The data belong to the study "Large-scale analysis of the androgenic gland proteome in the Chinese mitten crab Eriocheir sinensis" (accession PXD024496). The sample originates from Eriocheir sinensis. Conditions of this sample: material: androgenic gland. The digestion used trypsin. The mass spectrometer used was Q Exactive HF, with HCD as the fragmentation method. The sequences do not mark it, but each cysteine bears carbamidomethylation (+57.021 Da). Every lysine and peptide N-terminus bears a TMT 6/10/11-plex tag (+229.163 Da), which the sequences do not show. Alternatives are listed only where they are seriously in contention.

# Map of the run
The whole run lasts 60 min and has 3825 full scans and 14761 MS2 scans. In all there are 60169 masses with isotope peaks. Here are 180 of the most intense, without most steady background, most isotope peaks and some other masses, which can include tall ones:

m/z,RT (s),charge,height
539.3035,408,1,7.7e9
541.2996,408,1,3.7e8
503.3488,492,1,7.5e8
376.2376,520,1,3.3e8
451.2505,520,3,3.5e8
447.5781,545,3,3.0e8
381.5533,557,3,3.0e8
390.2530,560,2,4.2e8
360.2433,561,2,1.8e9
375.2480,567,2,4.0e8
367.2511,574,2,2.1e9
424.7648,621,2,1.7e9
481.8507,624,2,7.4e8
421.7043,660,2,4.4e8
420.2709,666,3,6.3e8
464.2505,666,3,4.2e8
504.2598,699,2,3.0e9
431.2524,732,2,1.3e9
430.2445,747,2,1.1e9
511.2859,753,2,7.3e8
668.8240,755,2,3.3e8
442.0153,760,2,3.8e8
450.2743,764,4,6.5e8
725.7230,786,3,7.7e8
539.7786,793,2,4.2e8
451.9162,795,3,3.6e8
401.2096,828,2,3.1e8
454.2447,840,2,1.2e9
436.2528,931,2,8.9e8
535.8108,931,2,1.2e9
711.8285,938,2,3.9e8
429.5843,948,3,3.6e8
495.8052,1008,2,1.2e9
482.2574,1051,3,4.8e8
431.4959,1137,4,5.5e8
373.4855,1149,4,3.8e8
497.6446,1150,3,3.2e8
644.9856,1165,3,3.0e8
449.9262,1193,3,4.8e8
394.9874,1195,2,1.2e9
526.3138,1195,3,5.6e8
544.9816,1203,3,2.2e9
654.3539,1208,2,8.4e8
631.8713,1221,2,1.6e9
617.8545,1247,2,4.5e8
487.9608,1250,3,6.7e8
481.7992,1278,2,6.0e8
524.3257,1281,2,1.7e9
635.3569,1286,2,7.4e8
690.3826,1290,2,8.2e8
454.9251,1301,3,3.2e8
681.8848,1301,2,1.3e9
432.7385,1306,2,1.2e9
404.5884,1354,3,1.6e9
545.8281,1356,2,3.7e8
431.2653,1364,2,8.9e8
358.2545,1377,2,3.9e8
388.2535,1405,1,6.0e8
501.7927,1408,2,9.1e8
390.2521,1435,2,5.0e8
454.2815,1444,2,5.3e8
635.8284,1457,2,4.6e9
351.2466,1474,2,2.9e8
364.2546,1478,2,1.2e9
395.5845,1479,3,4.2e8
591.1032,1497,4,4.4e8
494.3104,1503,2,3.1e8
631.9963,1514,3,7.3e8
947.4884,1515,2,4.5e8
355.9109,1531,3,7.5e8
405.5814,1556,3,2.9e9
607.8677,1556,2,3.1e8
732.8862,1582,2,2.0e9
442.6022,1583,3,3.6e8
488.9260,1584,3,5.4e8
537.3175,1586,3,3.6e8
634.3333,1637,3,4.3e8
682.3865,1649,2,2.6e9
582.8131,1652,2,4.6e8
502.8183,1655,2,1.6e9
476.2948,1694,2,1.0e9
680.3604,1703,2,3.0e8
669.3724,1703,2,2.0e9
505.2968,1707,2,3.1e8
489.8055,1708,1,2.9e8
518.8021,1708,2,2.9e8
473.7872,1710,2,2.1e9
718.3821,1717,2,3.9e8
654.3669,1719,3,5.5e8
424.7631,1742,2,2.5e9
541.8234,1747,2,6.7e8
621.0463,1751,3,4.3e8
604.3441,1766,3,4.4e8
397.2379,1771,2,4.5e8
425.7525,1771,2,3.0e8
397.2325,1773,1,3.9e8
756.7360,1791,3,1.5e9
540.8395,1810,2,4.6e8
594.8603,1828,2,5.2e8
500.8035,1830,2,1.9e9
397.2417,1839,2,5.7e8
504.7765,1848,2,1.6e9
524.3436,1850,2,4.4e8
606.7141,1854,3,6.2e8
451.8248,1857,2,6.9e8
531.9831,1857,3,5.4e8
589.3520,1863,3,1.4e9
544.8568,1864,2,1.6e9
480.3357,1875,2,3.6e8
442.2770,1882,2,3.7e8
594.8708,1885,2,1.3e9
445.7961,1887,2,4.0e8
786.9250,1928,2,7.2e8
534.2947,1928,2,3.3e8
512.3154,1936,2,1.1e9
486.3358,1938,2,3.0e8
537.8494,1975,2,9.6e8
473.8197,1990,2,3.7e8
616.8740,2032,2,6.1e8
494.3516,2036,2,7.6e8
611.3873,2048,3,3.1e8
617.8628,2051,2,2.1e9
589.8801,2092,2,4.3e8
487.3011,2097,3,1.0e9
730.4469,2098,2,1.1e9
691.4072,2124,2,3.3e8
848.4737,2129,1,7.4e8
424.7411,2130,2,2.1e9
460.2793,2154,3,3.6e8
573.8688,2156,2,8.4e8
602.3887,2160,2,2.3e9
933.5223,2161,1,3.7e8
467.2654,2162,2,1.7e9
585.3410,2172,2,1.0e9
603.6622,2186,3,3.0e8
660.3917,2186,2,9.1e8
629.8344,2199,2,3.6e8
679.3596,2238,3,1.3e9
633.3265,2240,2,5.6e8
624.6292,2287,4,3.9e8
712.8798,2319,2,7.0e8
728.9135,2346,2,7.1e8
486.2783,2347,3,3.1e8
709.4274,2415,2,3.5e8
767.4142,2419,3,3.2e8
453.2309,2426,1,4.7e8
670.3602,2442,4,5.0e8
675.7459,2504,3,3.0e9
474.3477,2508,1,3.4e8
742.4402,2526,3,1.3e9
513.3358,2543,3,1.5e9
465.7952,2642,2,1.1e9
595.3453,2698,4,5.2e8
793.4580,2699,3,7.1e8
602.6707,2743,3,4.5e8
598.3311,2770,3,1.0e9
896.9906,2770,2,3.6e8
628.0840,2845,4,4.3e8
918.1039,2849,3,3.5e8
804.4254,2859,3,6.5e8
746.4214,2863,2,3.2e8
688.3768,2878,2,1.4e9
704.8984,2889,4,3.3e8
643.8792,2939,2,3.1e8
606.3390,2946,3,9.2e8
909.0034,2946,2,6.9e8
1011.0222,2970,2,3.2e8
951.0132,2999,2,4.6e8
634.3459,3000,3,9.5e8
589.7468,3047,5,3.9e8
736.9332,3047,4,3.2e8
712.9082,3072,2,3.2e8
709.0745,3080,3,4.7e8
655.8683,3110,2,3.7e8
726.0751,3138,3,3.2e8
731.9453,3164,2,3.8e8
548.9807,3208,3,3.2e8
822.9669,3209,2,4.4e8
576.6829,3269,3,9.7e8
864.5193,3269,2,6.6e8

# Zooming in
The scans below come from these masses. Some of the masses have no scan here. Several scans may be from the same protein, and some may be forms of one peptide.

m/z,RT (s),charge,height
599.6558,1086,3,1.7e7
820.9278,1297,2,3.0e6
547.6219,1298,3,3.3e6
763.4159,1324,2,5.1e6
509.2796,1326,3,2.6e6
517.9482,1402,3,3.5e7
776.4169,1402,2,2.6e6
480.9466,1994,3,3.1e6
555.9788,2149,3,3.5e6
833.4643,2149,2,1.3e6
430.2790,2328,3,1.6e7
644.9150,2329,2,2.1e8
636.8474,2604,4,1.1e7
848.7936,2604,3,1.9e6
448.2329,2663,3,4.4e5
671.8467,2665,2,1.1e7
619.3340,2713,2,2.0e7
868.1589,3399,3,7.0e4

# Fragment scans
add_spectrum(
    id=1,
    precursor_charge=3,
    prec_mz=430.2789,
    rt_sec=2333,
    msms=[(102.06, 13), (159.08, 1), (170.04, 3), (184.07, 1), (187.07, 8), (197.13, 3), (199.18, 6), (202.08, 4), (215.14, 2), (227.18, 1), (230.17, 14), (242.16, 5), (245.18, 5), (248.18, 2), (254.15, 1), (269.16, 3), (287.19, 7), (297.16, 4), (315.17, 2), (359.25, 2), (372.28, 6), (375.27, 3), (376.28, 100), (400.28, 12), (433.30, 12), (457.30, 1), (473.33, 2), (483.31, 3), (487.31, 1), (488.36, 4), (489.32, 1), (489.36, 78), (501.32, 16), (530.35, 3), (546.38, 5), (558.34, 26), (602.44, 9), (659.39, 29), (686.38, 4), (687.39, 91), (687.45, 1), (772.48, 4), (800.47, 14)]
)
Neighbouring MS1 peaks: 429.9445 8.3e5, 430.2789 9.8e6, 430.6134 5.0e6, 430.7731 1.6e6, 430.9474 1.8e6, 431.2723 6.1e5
Sequence: GLTGEIIK
Assignment confidence: 0.99
Protein: Nucleoside diphosphate kinase (E7CHR6, Eriocheir sinensis)
Explained peaks:
376.28	y1
687.39	b5
489.36	y2
659.39	a5
558.34	b4
501.32	b3
230.17	whole tag
800.47	b6
102.06	immonium E
400.28	b2
602.44	y3
187.07	int(GE)
287.19	b1
199.18	int(II-CO)
372.28	a2
245.18	y2^2
772.48	a6
197.13	int(LT-H2O)
483.31	b3-H2O
530.35	a4
359.25	y1-NH3
473.33	a3
215.14	int(LT)
159.08	int(TG)
227.18	int(II)

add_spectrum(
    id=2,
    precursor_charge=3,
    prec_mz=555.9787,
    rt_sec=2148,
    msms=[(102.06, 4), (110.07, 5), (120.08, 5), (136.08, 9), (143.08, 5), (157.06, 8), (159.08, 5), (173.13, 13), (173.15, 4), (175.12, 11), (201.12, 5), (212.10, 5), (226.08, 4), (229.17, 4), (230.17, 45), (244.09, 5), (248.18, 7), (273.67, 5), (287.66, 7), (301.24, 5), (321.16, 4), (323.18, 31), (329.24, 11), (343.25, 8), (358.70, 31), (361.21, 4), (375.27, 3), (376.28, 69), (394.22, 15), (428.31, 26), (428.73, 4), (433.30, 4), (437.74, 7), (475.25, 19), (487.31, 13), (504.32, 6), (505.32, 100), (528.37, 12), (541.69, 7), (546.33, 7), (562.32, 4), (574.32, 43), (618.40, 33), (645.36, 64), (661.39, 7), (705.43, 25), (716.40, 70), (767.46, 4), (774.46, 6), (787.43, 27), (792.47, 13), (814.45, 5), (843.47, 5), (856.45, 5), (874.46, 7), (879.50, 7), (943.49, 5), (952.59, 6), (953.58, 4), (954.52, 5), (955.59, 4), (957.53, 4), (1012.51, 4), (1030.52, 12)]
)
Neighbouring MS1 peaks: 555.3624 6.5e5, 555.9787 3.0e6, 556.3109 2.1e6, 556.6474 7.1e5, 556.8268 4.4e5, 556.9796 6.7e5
Sequence: MNVAAASSSLEK
Assignment confidence: 0.99
Protein: Skeletal muscle actin 1 (ActSK1, A0A0B5J9E4, Eriocheir sinensis)
Explained peaks:
505.32	y2
716.40	b5
376.28	y1
645.36	b4
230.17	whole tag
574.32	b3
618.40	y3
787.43	b6
705.43	y4
475.25	b2
792.47	y5
487.31	y2-H2O
173.13	int(SL-CO)
1030.52	b9-H2O
546.33	a3
879.50	y6
874.46	b7
159.08	int(AS)
856.45	b7-H2O
943.49	b8-H2O
201.12	int(SL)
143.08	int(AA)
102.06	immonium E
361.21	b1

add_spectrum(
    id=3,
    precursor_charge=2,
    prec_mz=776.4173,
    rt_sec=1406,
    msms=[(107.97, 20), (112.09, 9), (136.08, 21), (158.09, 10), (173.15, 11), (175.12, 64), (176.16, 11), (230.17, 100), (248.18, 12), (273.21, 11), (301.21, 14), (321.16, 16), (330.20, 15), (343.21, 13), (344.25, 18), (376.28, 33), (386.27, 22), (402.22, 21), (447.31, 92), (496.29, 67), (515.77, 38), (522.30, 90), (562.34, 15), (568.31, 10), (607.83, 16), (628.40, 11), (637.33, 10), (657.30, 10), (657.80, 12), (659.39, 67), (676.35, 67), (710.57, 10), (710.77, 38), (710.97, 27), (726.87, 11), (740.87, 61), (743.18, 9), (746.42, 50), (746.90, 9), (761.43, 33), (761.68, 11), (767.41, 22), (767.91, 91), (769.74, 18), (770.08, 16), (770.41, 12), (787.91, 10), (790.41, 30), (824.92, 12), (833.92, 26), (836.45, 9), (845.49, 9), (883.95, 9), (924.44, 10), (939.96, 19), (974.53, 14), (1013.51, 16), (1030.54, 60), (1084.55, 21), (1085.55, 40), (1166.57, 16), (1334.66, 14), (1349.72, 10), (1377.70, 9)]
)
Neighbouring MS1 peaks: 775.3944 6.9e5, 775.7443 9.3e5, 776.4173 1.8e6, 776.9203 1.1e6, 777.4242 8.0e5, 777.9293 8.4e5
Sequence: RIEASEDIAYR
Assignment confidence: 0.99
Protein: Prohibitin (I1E3K0, Eriocheir sinensis)
Explained peaks:
230.17	whole tag
767.91	precursor-NH3^2
522.30	y4
175.12	y1
1030.54	b7
515.77	b7^2
386.27	b1
767.41	precursor-H2O^2
136.08	immonium Y
321.16	y2-NH3
1013.51	b7-NH3
607.83	b9^2
1166.57	y10
628.40	b3
158.09	y1-NH3
637.33	y5
924.44	y8
112.09	immonium R-NH3

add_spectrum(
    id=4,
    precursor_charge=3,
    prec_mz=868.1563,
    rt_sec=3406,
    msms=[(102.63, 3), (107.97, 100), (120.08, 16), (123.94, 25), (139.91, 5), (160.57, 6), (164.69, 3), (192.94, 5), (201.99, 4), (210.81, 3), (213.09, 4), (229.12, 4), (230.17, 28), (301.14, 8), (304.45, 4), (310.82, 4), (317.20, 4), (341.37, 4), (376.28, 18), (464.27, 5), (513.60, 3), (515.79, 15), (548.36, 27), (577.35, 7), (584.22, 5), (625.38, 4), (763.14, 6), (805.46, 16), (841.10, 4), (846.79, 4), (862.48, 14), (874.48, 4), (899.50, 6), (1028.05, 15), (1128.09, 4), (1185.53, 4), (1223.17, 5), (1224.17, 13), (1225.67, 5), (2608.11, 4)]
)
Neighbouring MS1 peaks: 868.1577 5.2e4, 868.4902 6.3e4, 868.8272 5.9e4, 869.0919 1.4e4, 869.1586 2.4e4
Sequence: SFLLDILNAAGLDRPNDATK
Assignment confidence: 0.90
Protein: RNA helicase (A0A2H4DJZ2, Eriocheir sinensis)
Explained peaks:
230.17	whole tag
548.36	y3
376.28	y1
120.08	immonium F
805.46	b5
515.79	y7^2
1028.05	b17^2
862.48	precursor-NH3^3
577.35	b3
899.50	y15^2
464.27	b2
874.48	y6
317.20	b1

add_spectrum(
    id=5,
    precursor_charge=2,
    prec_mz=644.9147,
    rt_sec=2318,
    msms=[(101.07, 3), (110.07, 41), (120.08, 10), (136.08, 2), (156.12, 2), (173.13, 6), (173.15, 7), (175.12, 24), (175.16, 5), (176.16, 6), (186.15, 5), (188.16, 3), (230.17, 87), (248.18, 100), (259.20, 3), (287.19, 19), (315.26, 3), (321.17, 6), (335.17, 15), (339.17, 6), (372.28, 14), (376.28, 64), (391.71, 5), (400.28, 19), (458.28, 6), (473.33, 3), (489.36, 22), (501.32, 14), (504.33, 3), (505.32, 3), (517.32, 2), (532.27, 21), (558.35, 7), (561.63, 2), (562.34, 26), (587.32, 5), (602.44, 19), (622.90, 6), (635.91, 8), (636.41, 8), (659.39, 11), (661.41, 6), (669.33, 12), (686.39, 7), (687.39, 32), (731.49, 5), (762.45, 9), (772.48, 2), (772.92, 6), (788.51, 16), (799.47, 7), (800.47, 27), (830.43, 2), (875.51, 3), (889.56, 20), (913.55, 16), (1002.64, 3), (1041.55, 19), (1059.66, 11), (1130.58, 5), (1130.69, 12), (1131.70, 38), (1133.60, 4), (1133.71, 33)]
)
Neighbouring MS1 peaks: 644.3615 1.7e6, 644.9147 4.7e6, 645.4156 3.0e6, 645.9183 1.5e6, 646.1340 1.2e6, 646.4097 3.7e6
The same neutral mass as scan 1, at another charge and at about the same time. Recurring here: scan 1's b2, b3, b4, b5, b6, y1, y2 and y3.
Sequence: GLTGEIIK
Assignment confidence: 0.99
Protein: Nucleoside diphosphate kinase (E7CHR6, Eriocheir sinensis)
Explained peaks:
230.17	whole tag
376.28	y1
687.39	b5
800.47	b6
489.36	y2
889.56	y6
602.44	y3
400.28	b2
287.19	b1
913.55	b7
788.51	y5
501.32	b3
372.28	a2
659.39	a5
636.41	precursor-H2O^2 M+1
635.91	precursor-H2O^2
558.35	b4
731.49	y4
259.20	a1
1002.64	y7
473.33	a3
772.48	a6

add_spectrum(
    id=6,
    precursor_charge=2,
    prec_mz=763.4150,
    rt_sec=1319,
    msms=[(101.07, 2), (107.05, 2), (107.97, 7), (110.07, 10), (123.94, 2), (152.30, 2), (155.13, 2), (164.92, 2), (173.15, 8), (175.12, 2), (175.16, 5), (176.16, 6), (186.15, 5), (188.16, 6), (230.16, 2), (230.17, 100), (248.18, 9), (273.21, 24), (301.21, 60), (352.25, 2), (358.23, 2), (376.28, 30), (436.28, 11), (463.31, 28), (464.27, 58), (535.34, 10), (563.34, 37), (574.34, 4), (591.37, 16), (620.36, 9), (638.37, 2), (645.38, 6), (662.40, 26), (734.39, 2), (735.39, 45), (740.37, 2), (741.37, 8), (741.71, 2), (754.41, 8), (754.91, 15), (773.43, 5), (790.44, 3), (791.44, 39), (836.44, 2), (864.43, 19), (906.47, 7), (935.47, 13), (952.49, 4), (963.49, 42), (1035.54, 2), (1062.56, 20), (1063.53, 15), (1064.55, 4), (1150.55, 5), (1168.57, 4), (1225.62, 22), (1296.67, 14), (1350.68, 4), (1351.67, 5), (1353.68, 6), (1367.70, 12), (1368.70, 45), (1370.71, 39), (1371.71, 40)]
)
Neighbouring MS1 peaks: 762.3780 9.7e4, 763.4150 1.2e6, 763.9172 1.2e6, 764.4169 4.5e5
Sequence: AYVGDEAQSK
Assignment confidence: 0.99
Protein: Skeletal muscle actin 1 (ActSK1, A0A0B5J9E4, Eriocheir sinensis)
Explained peaks:
230.17	whole tag
301.21	b1
464.27	b2
735.39	b5
963.49	y7
791.44	y5
563.34	b3
376.28	y1
463.31	y2
662.40	y4
273.21	a1
1225.62	y9
1062.56	y8
864.43	b6
591.37	y3
1063.53	b8
754.91	precursor-NH3^2
935.47	b7
436.28	a2
535.34	a3
620.36	b4
754.41	precursor-H2O^2
906.47	y6
773.43	y5-H2O
1150.55	b9
574.34	y3-NH3
1035.54	a8
836.44	a6
101.07	immonium Q

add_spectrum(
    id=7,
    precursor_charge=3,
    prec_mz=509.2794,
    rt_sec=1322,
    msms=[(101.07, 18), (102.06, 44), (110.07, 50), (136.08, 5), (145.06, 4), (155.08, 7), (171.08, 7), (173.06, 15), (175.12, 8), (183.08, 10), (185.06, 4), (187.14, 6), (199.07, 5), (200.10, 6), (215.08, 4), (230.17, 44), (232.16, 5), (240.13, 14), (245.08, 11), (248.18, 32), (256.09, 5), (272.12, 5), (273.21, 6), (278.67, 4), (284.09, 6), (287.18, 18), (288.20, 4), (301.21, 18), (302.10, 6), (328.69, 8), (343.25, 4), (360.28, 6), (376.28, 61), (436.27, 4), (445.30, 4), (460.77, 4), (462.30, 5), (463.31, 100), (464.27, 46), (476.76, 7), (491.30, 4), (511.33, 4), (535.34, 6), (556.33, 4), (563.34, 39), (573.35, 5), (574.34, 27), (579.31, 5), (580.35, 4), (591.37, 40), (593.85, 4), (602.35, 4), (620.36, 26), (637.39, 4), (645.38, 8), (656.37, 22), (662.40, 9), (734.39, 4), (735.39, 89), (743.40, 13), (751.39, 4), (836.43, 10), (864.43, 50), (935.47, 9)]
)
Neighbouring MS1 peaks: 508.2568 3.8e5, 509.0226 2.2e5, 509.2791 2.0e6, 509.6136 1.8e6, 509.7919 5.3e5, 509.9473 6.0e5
Same neutral mass as scan 6, at another charge and at about the same time. Shared peaks include scan 6's b4, b5, b6, b7, y1, y2, y3 and y4.
Sequence: AYVGDEAQSK
Assignment confidence: 0.99
Protein: Skeletal muscle actin 1 (ActSK1, A0A0B5J9E4, Eriocheir sinensis)
Explained peaks:
463.31	y2
735.39	b5
376.28	y1
864.43	b6
464.27	b2
102.06	immonium E
230.17	whole tag
591.37	y3
563.34	b3
574.34	y3-NH3
620.36	b4
101.07	immonium Q
287.18	y3-H2O^2
301.21	b1
173.06	int(GD)
245.08	int(DE)
836.43	a6
662.40	y4
935.47	b7
645.38	y4-NH3
200.10	int(AQ)
302.10	int(GDE)
284.09	int(GDE-H2O)
535.34	a3
273.21	a1
573.35	y3-H2O
232.16	y2^2
136.08	immonium Y
272.12	int(VGD)
145.06	int(GD-CO)
436.27	a2
445.30	y2-H2O
602.35	b4-H2O

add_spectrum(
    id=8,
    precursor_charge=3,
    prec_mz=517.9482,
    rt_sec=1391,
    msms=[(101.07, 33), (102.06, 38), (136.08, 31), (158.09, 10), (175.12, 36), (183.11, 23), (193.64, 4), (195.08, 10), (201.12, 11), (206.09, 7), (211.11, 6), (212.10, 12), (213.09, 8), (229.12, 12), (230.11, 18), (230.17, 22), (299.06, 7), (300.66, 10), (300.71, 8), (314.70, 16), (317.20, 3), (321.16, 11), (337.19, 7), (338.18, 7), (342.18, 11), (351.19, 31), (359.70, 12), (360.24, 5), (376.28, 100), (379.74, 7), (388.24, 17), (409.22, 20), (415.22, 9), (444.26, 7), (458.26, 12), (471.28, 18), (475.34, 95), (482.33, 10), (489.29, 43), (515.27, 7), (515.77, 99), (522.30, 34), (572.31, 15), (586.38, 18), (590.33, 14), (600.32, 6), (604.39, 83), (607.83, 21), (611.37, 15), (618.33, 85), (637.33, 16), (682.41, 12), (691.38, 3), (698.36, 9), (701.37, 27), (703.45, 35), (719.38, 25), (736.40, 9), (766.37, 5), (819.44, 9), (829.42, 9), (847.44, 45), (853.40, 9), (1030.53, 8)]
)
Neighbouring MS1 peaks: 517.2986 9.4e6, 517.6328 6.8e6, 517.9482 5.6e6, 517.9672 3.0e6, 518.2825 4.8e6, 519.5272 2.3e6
The same neutral mass as scan 3, in a different charge state and at about the same time. The peaks in common include that scan's b7, b7^2, b9^2, y1, y4 and y5.
Sequence: RIEASEDIAYR
Assignment confidence: 0.99
Protein: Prohibitin (I1E3K0, Eriocheir sinensis)
Explained peaks:
515.77	b7^2
102.06	immonium E
175.12	y1
522.30	y4
136.08	immonium Y
230.17	whole tag
607.83	b9^2
409.22	y3
637.33	y5
314.70	b3^2
572.31	b8^2
611.37	b3-NH3
458.26	b6^2
682.41	b4-NH3
321.16	y2-NH3
482.33	b2-NH3
158.09	y1-NH3
853.40	y7
1030.53	b7
338.18	y2
766.37	y6
193.64	b1^2

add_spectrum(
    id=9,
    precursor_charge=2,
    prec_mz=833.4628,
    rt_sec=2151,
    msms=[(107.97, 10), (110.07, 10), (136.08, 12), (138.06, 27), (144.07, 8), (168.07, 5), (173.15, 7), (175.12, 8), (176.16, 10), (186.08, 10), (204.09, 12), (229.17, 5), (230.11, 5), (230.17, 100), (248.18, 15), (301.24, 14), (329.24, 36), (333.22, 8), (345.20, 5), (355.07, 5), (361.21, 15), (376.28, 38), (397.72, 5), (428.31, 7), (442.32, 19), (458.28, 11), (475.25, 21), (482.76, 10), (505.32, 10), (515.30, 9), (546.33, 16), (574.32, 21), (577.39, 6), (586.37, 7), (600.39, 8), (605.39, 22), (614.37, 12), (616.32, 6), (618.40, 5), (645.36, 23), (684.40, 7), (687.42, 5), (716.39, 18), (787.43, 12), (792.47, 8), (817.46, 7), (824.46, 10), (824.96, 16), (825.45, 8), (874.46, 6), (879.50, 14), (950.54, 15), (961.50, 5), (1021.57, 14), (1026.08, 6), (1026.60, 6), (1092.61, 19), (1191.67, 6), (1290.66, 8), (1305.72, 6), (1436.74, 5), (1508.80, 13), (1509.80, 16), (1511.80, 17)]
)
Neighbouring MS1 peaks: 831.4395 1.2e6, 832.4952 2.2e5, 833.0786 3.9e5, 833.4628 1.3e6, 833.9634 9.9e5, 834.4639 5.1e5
The same neutral mass as scan 2, in a different charge state and at about the same time. The peaks in common include that scan's b5, b6, b7, y1, y2, y3, y5 and y6.
Sequence: MNVAAASSSLEK
Assignment confidence: 0.99
Protein: Skeletal muscle actin 1 (ActSK1, A0A0B5J9E4, Eriocheir sinensis)
Explained peaks:
230.17	whole tag
376.28	y1
645.36	b4
574.32	b3
475.25	b2
1092.61	y9
716.39	b5
546.33	a3
824.96	precursor-NH3^2
950.54	y7
361.21	b1
879.50	y6
1021.57	y8
787.43	b6
505.32	y2
824.46	precursor-H2O^2
333.22	a1
1290.66	b11
600.39	y3-H2O
792.47	y5
1305.72	y11
874.46	b7
1191.67	y10
618.40	y3
687.42	y4-H2O
961.50	b8
230.11	int(AAS)

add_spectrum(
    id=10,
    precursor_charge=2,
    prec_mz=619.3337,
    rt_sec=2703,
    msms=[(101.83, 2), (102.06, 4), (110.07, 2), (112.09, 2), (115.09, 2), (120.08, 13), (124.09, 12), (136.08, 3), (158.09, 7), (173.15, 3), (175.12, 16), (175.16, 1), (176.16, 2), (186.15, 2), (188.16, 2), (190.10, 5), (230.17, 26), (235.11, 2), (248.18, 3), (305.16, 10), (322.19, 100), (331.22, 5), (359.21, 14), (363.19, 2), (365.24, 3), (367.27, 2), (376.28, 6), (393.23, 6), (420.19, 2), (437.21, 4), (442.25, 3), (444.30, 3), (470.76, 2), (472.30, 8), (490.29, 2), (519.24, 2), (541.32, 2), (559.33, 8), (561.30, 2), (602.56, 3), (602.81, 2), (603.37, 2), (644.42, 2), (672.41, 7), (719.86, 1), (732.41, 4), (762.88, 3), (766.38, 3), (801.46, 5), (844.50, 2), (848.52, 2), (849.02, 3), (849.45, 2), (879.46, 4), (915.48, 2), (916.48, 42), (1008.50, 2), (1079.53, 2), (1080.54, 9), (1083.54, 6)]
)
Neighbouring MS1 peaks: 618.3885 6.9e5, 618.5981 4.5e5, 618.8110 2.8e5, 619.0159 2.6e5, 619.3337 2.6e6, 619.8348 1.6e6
Sequence: EISLEDFR
Assignment confidence: 0.99
Protein: thioredoxin-dependent peroxiredoxin (Prx3, A0A7G3S466, Eriocheir sinensis)
Explained peaks:
322.19	y2
916.48	b6
230.17	whole tag
175.12	y1
359.21	b1
120.08	immonium F
305.16	y2-NH3
472.30	b2
559.33	b3
158.09	y1-NH3
672.41	b4
801.46	b5
331.22	a1
102.06	immonium E
879.46	y7
437.21	y3
766.38	y6
444.30	a2
112.09	immonium R-NH3
541.32	b3-H2O
420.19	y3-NH3
644.42	a4

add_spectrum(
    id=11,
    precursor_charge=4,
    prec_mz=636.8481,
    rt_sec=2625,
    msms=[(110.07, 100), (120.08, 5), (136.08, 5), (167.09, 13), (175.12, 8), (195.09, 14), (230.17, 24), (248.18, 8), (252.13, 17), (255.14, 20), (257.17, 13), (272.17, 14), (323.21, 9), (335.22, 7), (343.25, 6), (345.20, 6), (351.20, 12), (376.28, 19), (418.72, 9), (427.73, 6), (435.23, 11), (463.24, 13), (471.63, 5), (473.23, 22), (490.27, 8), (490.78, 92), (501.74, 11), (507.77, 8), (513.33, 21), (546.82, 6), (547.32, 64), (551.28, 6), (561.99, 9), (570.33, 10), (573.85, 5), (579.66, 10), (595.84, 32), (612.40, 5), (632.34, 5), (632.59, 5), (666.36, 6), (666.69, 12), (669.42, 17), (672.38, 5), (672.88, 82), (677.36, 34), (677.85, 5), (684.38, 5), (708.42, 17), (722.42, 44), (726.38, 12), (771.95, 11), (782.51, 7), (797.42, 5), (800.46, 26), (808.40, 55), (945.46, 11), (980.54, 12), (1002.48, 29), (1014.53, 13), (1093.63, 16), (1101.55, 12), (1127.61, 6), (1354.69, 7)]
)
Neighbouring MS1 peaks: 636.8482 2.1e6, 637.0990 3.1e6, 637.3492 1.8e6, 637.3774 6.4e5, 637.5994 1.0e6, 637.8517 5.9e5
Sequence: DKYDLPPGVVGHMELYPR
Assignment confidence: 0.75
Runners-up: none of these (confidence 0.25)
Explained peaks:
110.07	immonium H
490.78	b4^2
672.88	b8^2
547.32	b5^2
808.40	y6
722.42	b9^2
677.36	y5
595.84	b6^2
1002.48	y8
800.46	b11^2
230.17	whole tag
473.23	y7^2
255.14	y2-NH3
252.13	int(PPG)
1093.63	b5
272.17	y2
195.09	int(GH)
167.09	int(GH-CO)
980.54	b4
726.38	y13^2
351.20	int(PPGV)
666.69	b14^3 M+1
1101.55	y9
501.74	y8^2
771.95	b10^2
435.23	y3
945.46	y7
579.66	b12^3
175.12	y1
1354.69	y12
666.36	b14^3
551.28	y9^2
345.20	b1
136.08	immonium Y
632.34	precursor-H2O^4
632.59	precursor-NH3^4
677.85	y12^2

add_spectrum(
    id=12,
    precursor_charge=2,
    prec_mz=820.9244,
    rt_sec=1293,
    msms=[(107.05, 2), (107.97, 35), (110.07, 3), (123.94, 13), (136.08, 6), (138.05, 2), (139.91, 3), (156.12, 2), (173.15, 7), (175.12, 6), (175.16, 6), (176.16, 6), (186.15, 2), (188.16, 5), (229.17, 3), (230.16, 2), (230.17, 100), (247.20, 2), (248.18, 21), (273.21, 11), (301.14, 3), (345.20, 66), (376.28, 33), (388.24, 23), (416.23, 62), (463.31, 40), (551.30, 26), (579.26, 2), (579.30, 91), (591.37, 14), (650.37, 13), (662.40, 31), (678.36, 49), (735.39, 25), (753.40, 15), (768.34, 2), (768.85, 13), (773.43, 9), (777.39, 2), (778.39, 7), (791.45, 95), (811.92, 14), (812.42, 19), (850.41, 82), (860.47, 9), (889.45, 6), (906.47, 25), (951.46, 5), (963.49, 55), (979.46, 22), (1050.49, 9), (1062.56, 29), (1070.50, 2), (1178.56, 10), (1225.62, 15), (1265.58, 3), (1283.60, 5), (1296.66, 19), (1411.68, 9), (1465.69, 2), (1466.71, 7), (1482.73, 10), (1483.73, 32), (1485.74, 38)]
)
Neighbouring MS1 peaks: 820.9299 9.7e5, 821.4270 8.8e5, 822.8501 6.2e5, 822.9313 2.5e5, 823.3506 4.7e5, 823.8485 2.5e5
Compared with scan 7, this peptide measures about 115.02 Da heavier. Shared peaks include scan 7's y1, y2, y3 and y4. Shifted by that mass: scan 7's b1 to 416.23 (b2 here), b2 to 579.30 (b3 here), b3 to 678.36 (b4 here), b4 to 735.39 (b5 here), b5 to 850.41 (b6 here).
Sequence: DAYVGDEAQSK
Assignment confidence: 0.90
Protein: Skeletal muscle actin 1 (ActSK1, A0A0B5J9E4, Eriocheir sinensis)
Explained peaks:
230.17	whole tag
791.45	y5
579.30	b3
850.41	b6
345.20	b1
416.23	b2
963.49	y7
678.36	b4
463.31	y2
376.28	y1
662.40	y4
1062.56	y8
551.30	a3
735.39	b5
906.47	y6
388.24	a2
979.46	b7
1296.66	y10
812.42	precursor-NH3^2
1225.62	y9
591.37	y3
811.92	precursor-H2O^2
650.37	a4
1178.56	b9
773.43	y5-H2O
1050.49	b8
136.08	immonium Y
889.45	y6-NH3
951.46	a7
1265.58	b10

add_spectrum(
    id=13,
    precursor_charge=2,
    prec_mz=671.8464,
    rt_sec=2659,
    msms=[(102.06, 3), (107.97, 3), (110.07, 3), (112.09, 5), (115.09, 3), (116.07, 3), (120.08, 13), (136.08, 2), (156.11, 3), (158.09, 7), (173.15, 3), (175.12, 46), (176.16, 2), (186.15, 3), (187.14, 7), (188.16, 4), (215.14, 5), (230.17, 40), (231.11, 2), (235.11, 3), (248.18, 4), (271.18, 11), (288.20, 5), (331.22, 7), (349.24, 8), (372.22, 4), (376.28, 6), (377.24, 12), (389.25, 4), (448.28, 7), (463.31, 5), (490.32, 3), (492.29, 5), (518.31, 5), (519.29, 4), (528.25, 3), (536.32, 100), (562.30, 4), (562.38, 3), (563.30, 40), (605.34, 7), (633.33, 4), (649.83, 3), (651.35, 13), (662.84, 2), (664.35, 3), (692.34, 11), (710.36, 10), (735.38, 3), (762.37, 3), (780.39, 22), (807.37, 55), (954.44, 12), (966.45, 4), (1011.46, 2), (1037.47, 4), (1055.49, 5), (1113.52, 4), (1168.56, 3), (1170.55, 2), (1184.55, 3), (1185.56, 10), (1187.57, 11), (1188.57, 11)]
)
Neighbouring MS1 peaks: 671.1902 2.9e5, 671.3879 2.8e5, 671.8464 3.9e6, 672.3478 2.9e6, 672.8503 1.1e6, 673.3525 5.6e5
Sequence: FADEN[+0.9840]FTLR
Assignment confidence: 0.99
Protein: Peptidyl-prolyl cis-trans isomerase (F5ANJ0, Eriocheir sinensis)
Explained peaks:
536.32	y4
807.37	b5
175.12	y1
230.17	whole tag
563.30	b3
780.39	y6
651.35	y5
120.08	immonium F
377.24	b1
954.44	b6
271.18	y2-NH3
692.34	b4
349.24	a1
448.28	b2
158.09	y1-NH3
187.14	int(TL-CO)
1055.49	b7
288.20	y2
518.31	y4-H2O
215.14	int(TL)
112.09	immonium R-NH3
633.33	y5-H2O
372.22	y3-NH3
389.25	y3
966.45	y8
519.29	y4-NH3
1037.47	b7-H2O
102.06	immonium E
664.35	a4
762.37	y6-H2O
662.84	precursor-H2O^2

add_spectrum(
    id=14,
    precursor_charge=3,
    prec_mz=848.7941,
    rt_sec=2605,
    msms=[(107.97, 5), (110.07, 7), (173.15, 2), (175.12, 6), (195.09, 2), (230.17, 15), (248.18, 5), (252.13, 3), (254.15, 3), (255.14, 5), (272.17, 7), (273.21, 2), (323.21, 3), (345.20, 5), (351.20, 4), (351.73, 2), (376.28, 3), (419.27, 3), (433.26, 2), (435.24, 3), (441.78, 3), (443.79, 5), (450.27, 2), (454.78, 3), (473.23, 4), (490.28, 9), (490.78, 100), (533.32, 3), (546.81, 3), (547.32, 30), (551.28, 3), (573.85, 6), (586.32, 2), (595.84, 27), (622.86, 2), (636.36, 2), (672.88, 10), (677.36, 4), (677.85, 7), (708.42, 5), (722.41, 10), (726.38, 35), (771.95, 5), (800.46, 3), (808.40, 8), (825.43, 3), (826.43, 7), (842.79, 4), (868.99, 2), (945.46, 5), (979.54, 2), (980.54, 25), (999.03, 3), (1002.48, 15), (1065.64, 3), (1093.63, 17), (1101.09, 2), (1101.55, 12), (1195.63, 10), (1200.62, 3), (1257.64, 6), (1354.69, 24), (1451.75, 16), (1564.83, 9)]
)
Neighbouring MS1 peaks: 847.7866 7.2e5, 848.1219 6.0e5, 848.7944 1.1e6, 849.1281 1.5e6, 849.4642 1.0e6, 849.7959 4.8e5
Sequence: DKYDLPPGVVGHMELYPR
Assignment confidence: 0.75
Runners-up: none of these (confidence 0.25)
Explained peaks:
490.78	b4^2
726.38	y13^2
547.32	b5^2
595.84	b6^2
980.54	b4
1354.69	y12
1093.63	b5
1451.75	y13
1002.48	y8
230.17	whole tag
1101.55	y9
722.41	b9^2
672.88	b8^2
1564.83	y14
808.40	y6
272.17	y2
110.07	immonium H
677.85	y12^2
1257.64	y11
175.12	y1
345.20	b1
255.14	y2-NH3
945.46	y7
771.95	b10^2
351.20	int(PPGV)
473.23	y7^2
677.36	y5
842.79	precursor-H2O^3
999.03	b14^2
551.28	y9^2
435.24	y3
252.13	int(PPG)
1065.64	a5
254.15	int(PGV)
800.46	b11^2
1200.62	y10
450.27	int(PPGVV)
195.09	int(GH)
636.36	int(KYD)
868.99	b12^2
351.73	b2^2
433.26	b3^2

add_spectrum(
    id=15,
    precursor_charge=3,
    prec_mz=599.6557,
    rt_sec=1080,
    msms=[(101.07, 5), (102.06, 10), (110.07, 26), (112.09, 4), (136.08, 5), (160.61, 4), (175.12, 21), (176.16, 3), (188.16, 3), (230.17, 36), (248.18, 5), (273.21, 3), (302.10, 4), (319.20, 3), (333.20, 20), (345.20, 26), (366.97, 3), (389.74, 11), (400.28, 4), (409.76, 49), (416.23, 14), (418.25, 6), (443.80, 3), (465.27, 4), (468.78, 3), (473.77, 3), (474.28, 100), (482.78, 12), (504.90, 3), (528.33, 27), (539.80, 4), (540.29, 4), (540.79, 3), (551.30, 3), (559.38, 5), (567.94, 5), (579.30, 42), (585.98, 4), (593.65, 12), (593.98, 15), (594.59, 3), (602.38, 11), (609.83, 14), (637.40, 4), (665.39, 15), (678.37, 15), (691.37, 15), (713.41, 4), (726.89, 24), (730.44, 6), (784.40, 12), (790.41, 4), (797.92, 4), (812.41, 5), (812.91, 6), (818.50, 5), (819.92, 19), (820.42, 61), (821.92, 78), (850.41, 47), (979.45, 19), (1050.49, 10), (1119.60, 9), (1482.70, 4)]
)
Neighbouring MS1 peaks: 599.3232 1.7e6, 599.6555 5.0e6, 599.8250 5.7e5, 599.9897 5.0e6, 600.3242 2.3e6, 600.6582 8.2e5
Compared with scan 12, the neutral mass is about 156.11 Da heavier. Shared peaks include that scan's b1, b2, b3, b4, b6, b7 and b8. Shifted by that mass: that scan's y4 to 818.50 (y5 here), y7 to 1119.60 (y8 here).
Sequence: DAYVGDEAQSKR
Assignment confidence: 0.99
Protein: Skeletal muscle actin 1 (ActSK1, A0A0B5J9E4, Eriocheir sinensis)
Explained peaks:
474.28	y6^2
409.76	y5^2
850.41	b6
579.30	b3
230.17	whole tag
345.20	b1
726.89	y11^2
175.12	y1
979.45	b7
691.37	y10^2
678.37	b4
593.98	precursor-NH3^3
416.23	b2
609.83	y9^2
593.65	precursor-H2O^3
602.38	y3-NH3
1050.49	b8
102.06	immonium E
1119.60	y8
730.44	y4-NH3
136.08	immonium Y
818.50	y5
101.07	immonium Q
302.10	int(GDE)
112.09	immonium R-NH3
465.27	y6-H2O^2
551.30	a3

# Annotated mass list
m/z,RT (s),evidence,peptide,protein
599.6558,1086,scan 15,DAYVGDEAQSKR,ActSK1
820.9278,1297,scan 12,DAYVGDEAQSK,ActSK1
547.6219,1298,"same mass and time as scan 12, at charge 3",DAYVGDEAQSK,ActSK1
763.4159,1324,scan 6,AYVGDEAQSK,ActSK1
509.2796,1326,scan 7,AYVGDEAQSK,ActSK1
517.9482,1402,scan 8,RIEASEDIAYR,Prohibitin (I1E3K0)
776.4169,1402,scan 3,RIEASEDIAYR,Prohibitin (I1E3K0)
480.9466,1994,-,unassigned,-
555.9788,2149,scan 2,MNVAAASSSLEK,ActSK1
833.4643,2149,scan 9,MNVAAASSSLEK,ActSK1
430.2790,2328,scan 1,GLTGEIIK,Nucleoside diphosphate kinase (E7CHR6)
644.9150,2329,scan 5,GLTGEIIK,Nucleoside diphosphate kinase (E7CHR6)
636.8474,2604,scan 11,DKYDLPPGVVGHMELYPR (uncertain),-
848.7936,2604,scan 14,DKYDLPPGVVGHMELYPR (uncertain),-
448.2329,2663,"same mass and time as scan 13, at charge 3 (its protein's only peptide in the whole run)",FADEN[+0.9840]FTLR,Peptidyl-prolyl cis-trans isomerase (F5ANJ0) (rests on one peptide)
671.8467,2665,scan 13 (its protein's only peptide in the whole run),FADEN[+0.9840]FTLR,Peptidyl-prolyl cis-trans isomerase (F5ANJ0) (rests on one peptide)
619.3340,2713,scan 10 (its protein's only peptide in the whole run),EISLEDFR,Prx3 (rests on one peptide)
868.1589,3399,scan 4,SFLLDILNAAGLDRPNDATK,RNA helicase (A0A2H4DJZ2)

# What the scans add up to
- Scans 2, 6, 7, 9, 12 and 15: 4 peptides of Skeletal muscle actin 1 (ActSK1, A0A0B5J9E4, Eriocheir sinensis). These scans cover residues 52-63 and 228-239 of its 376 residues.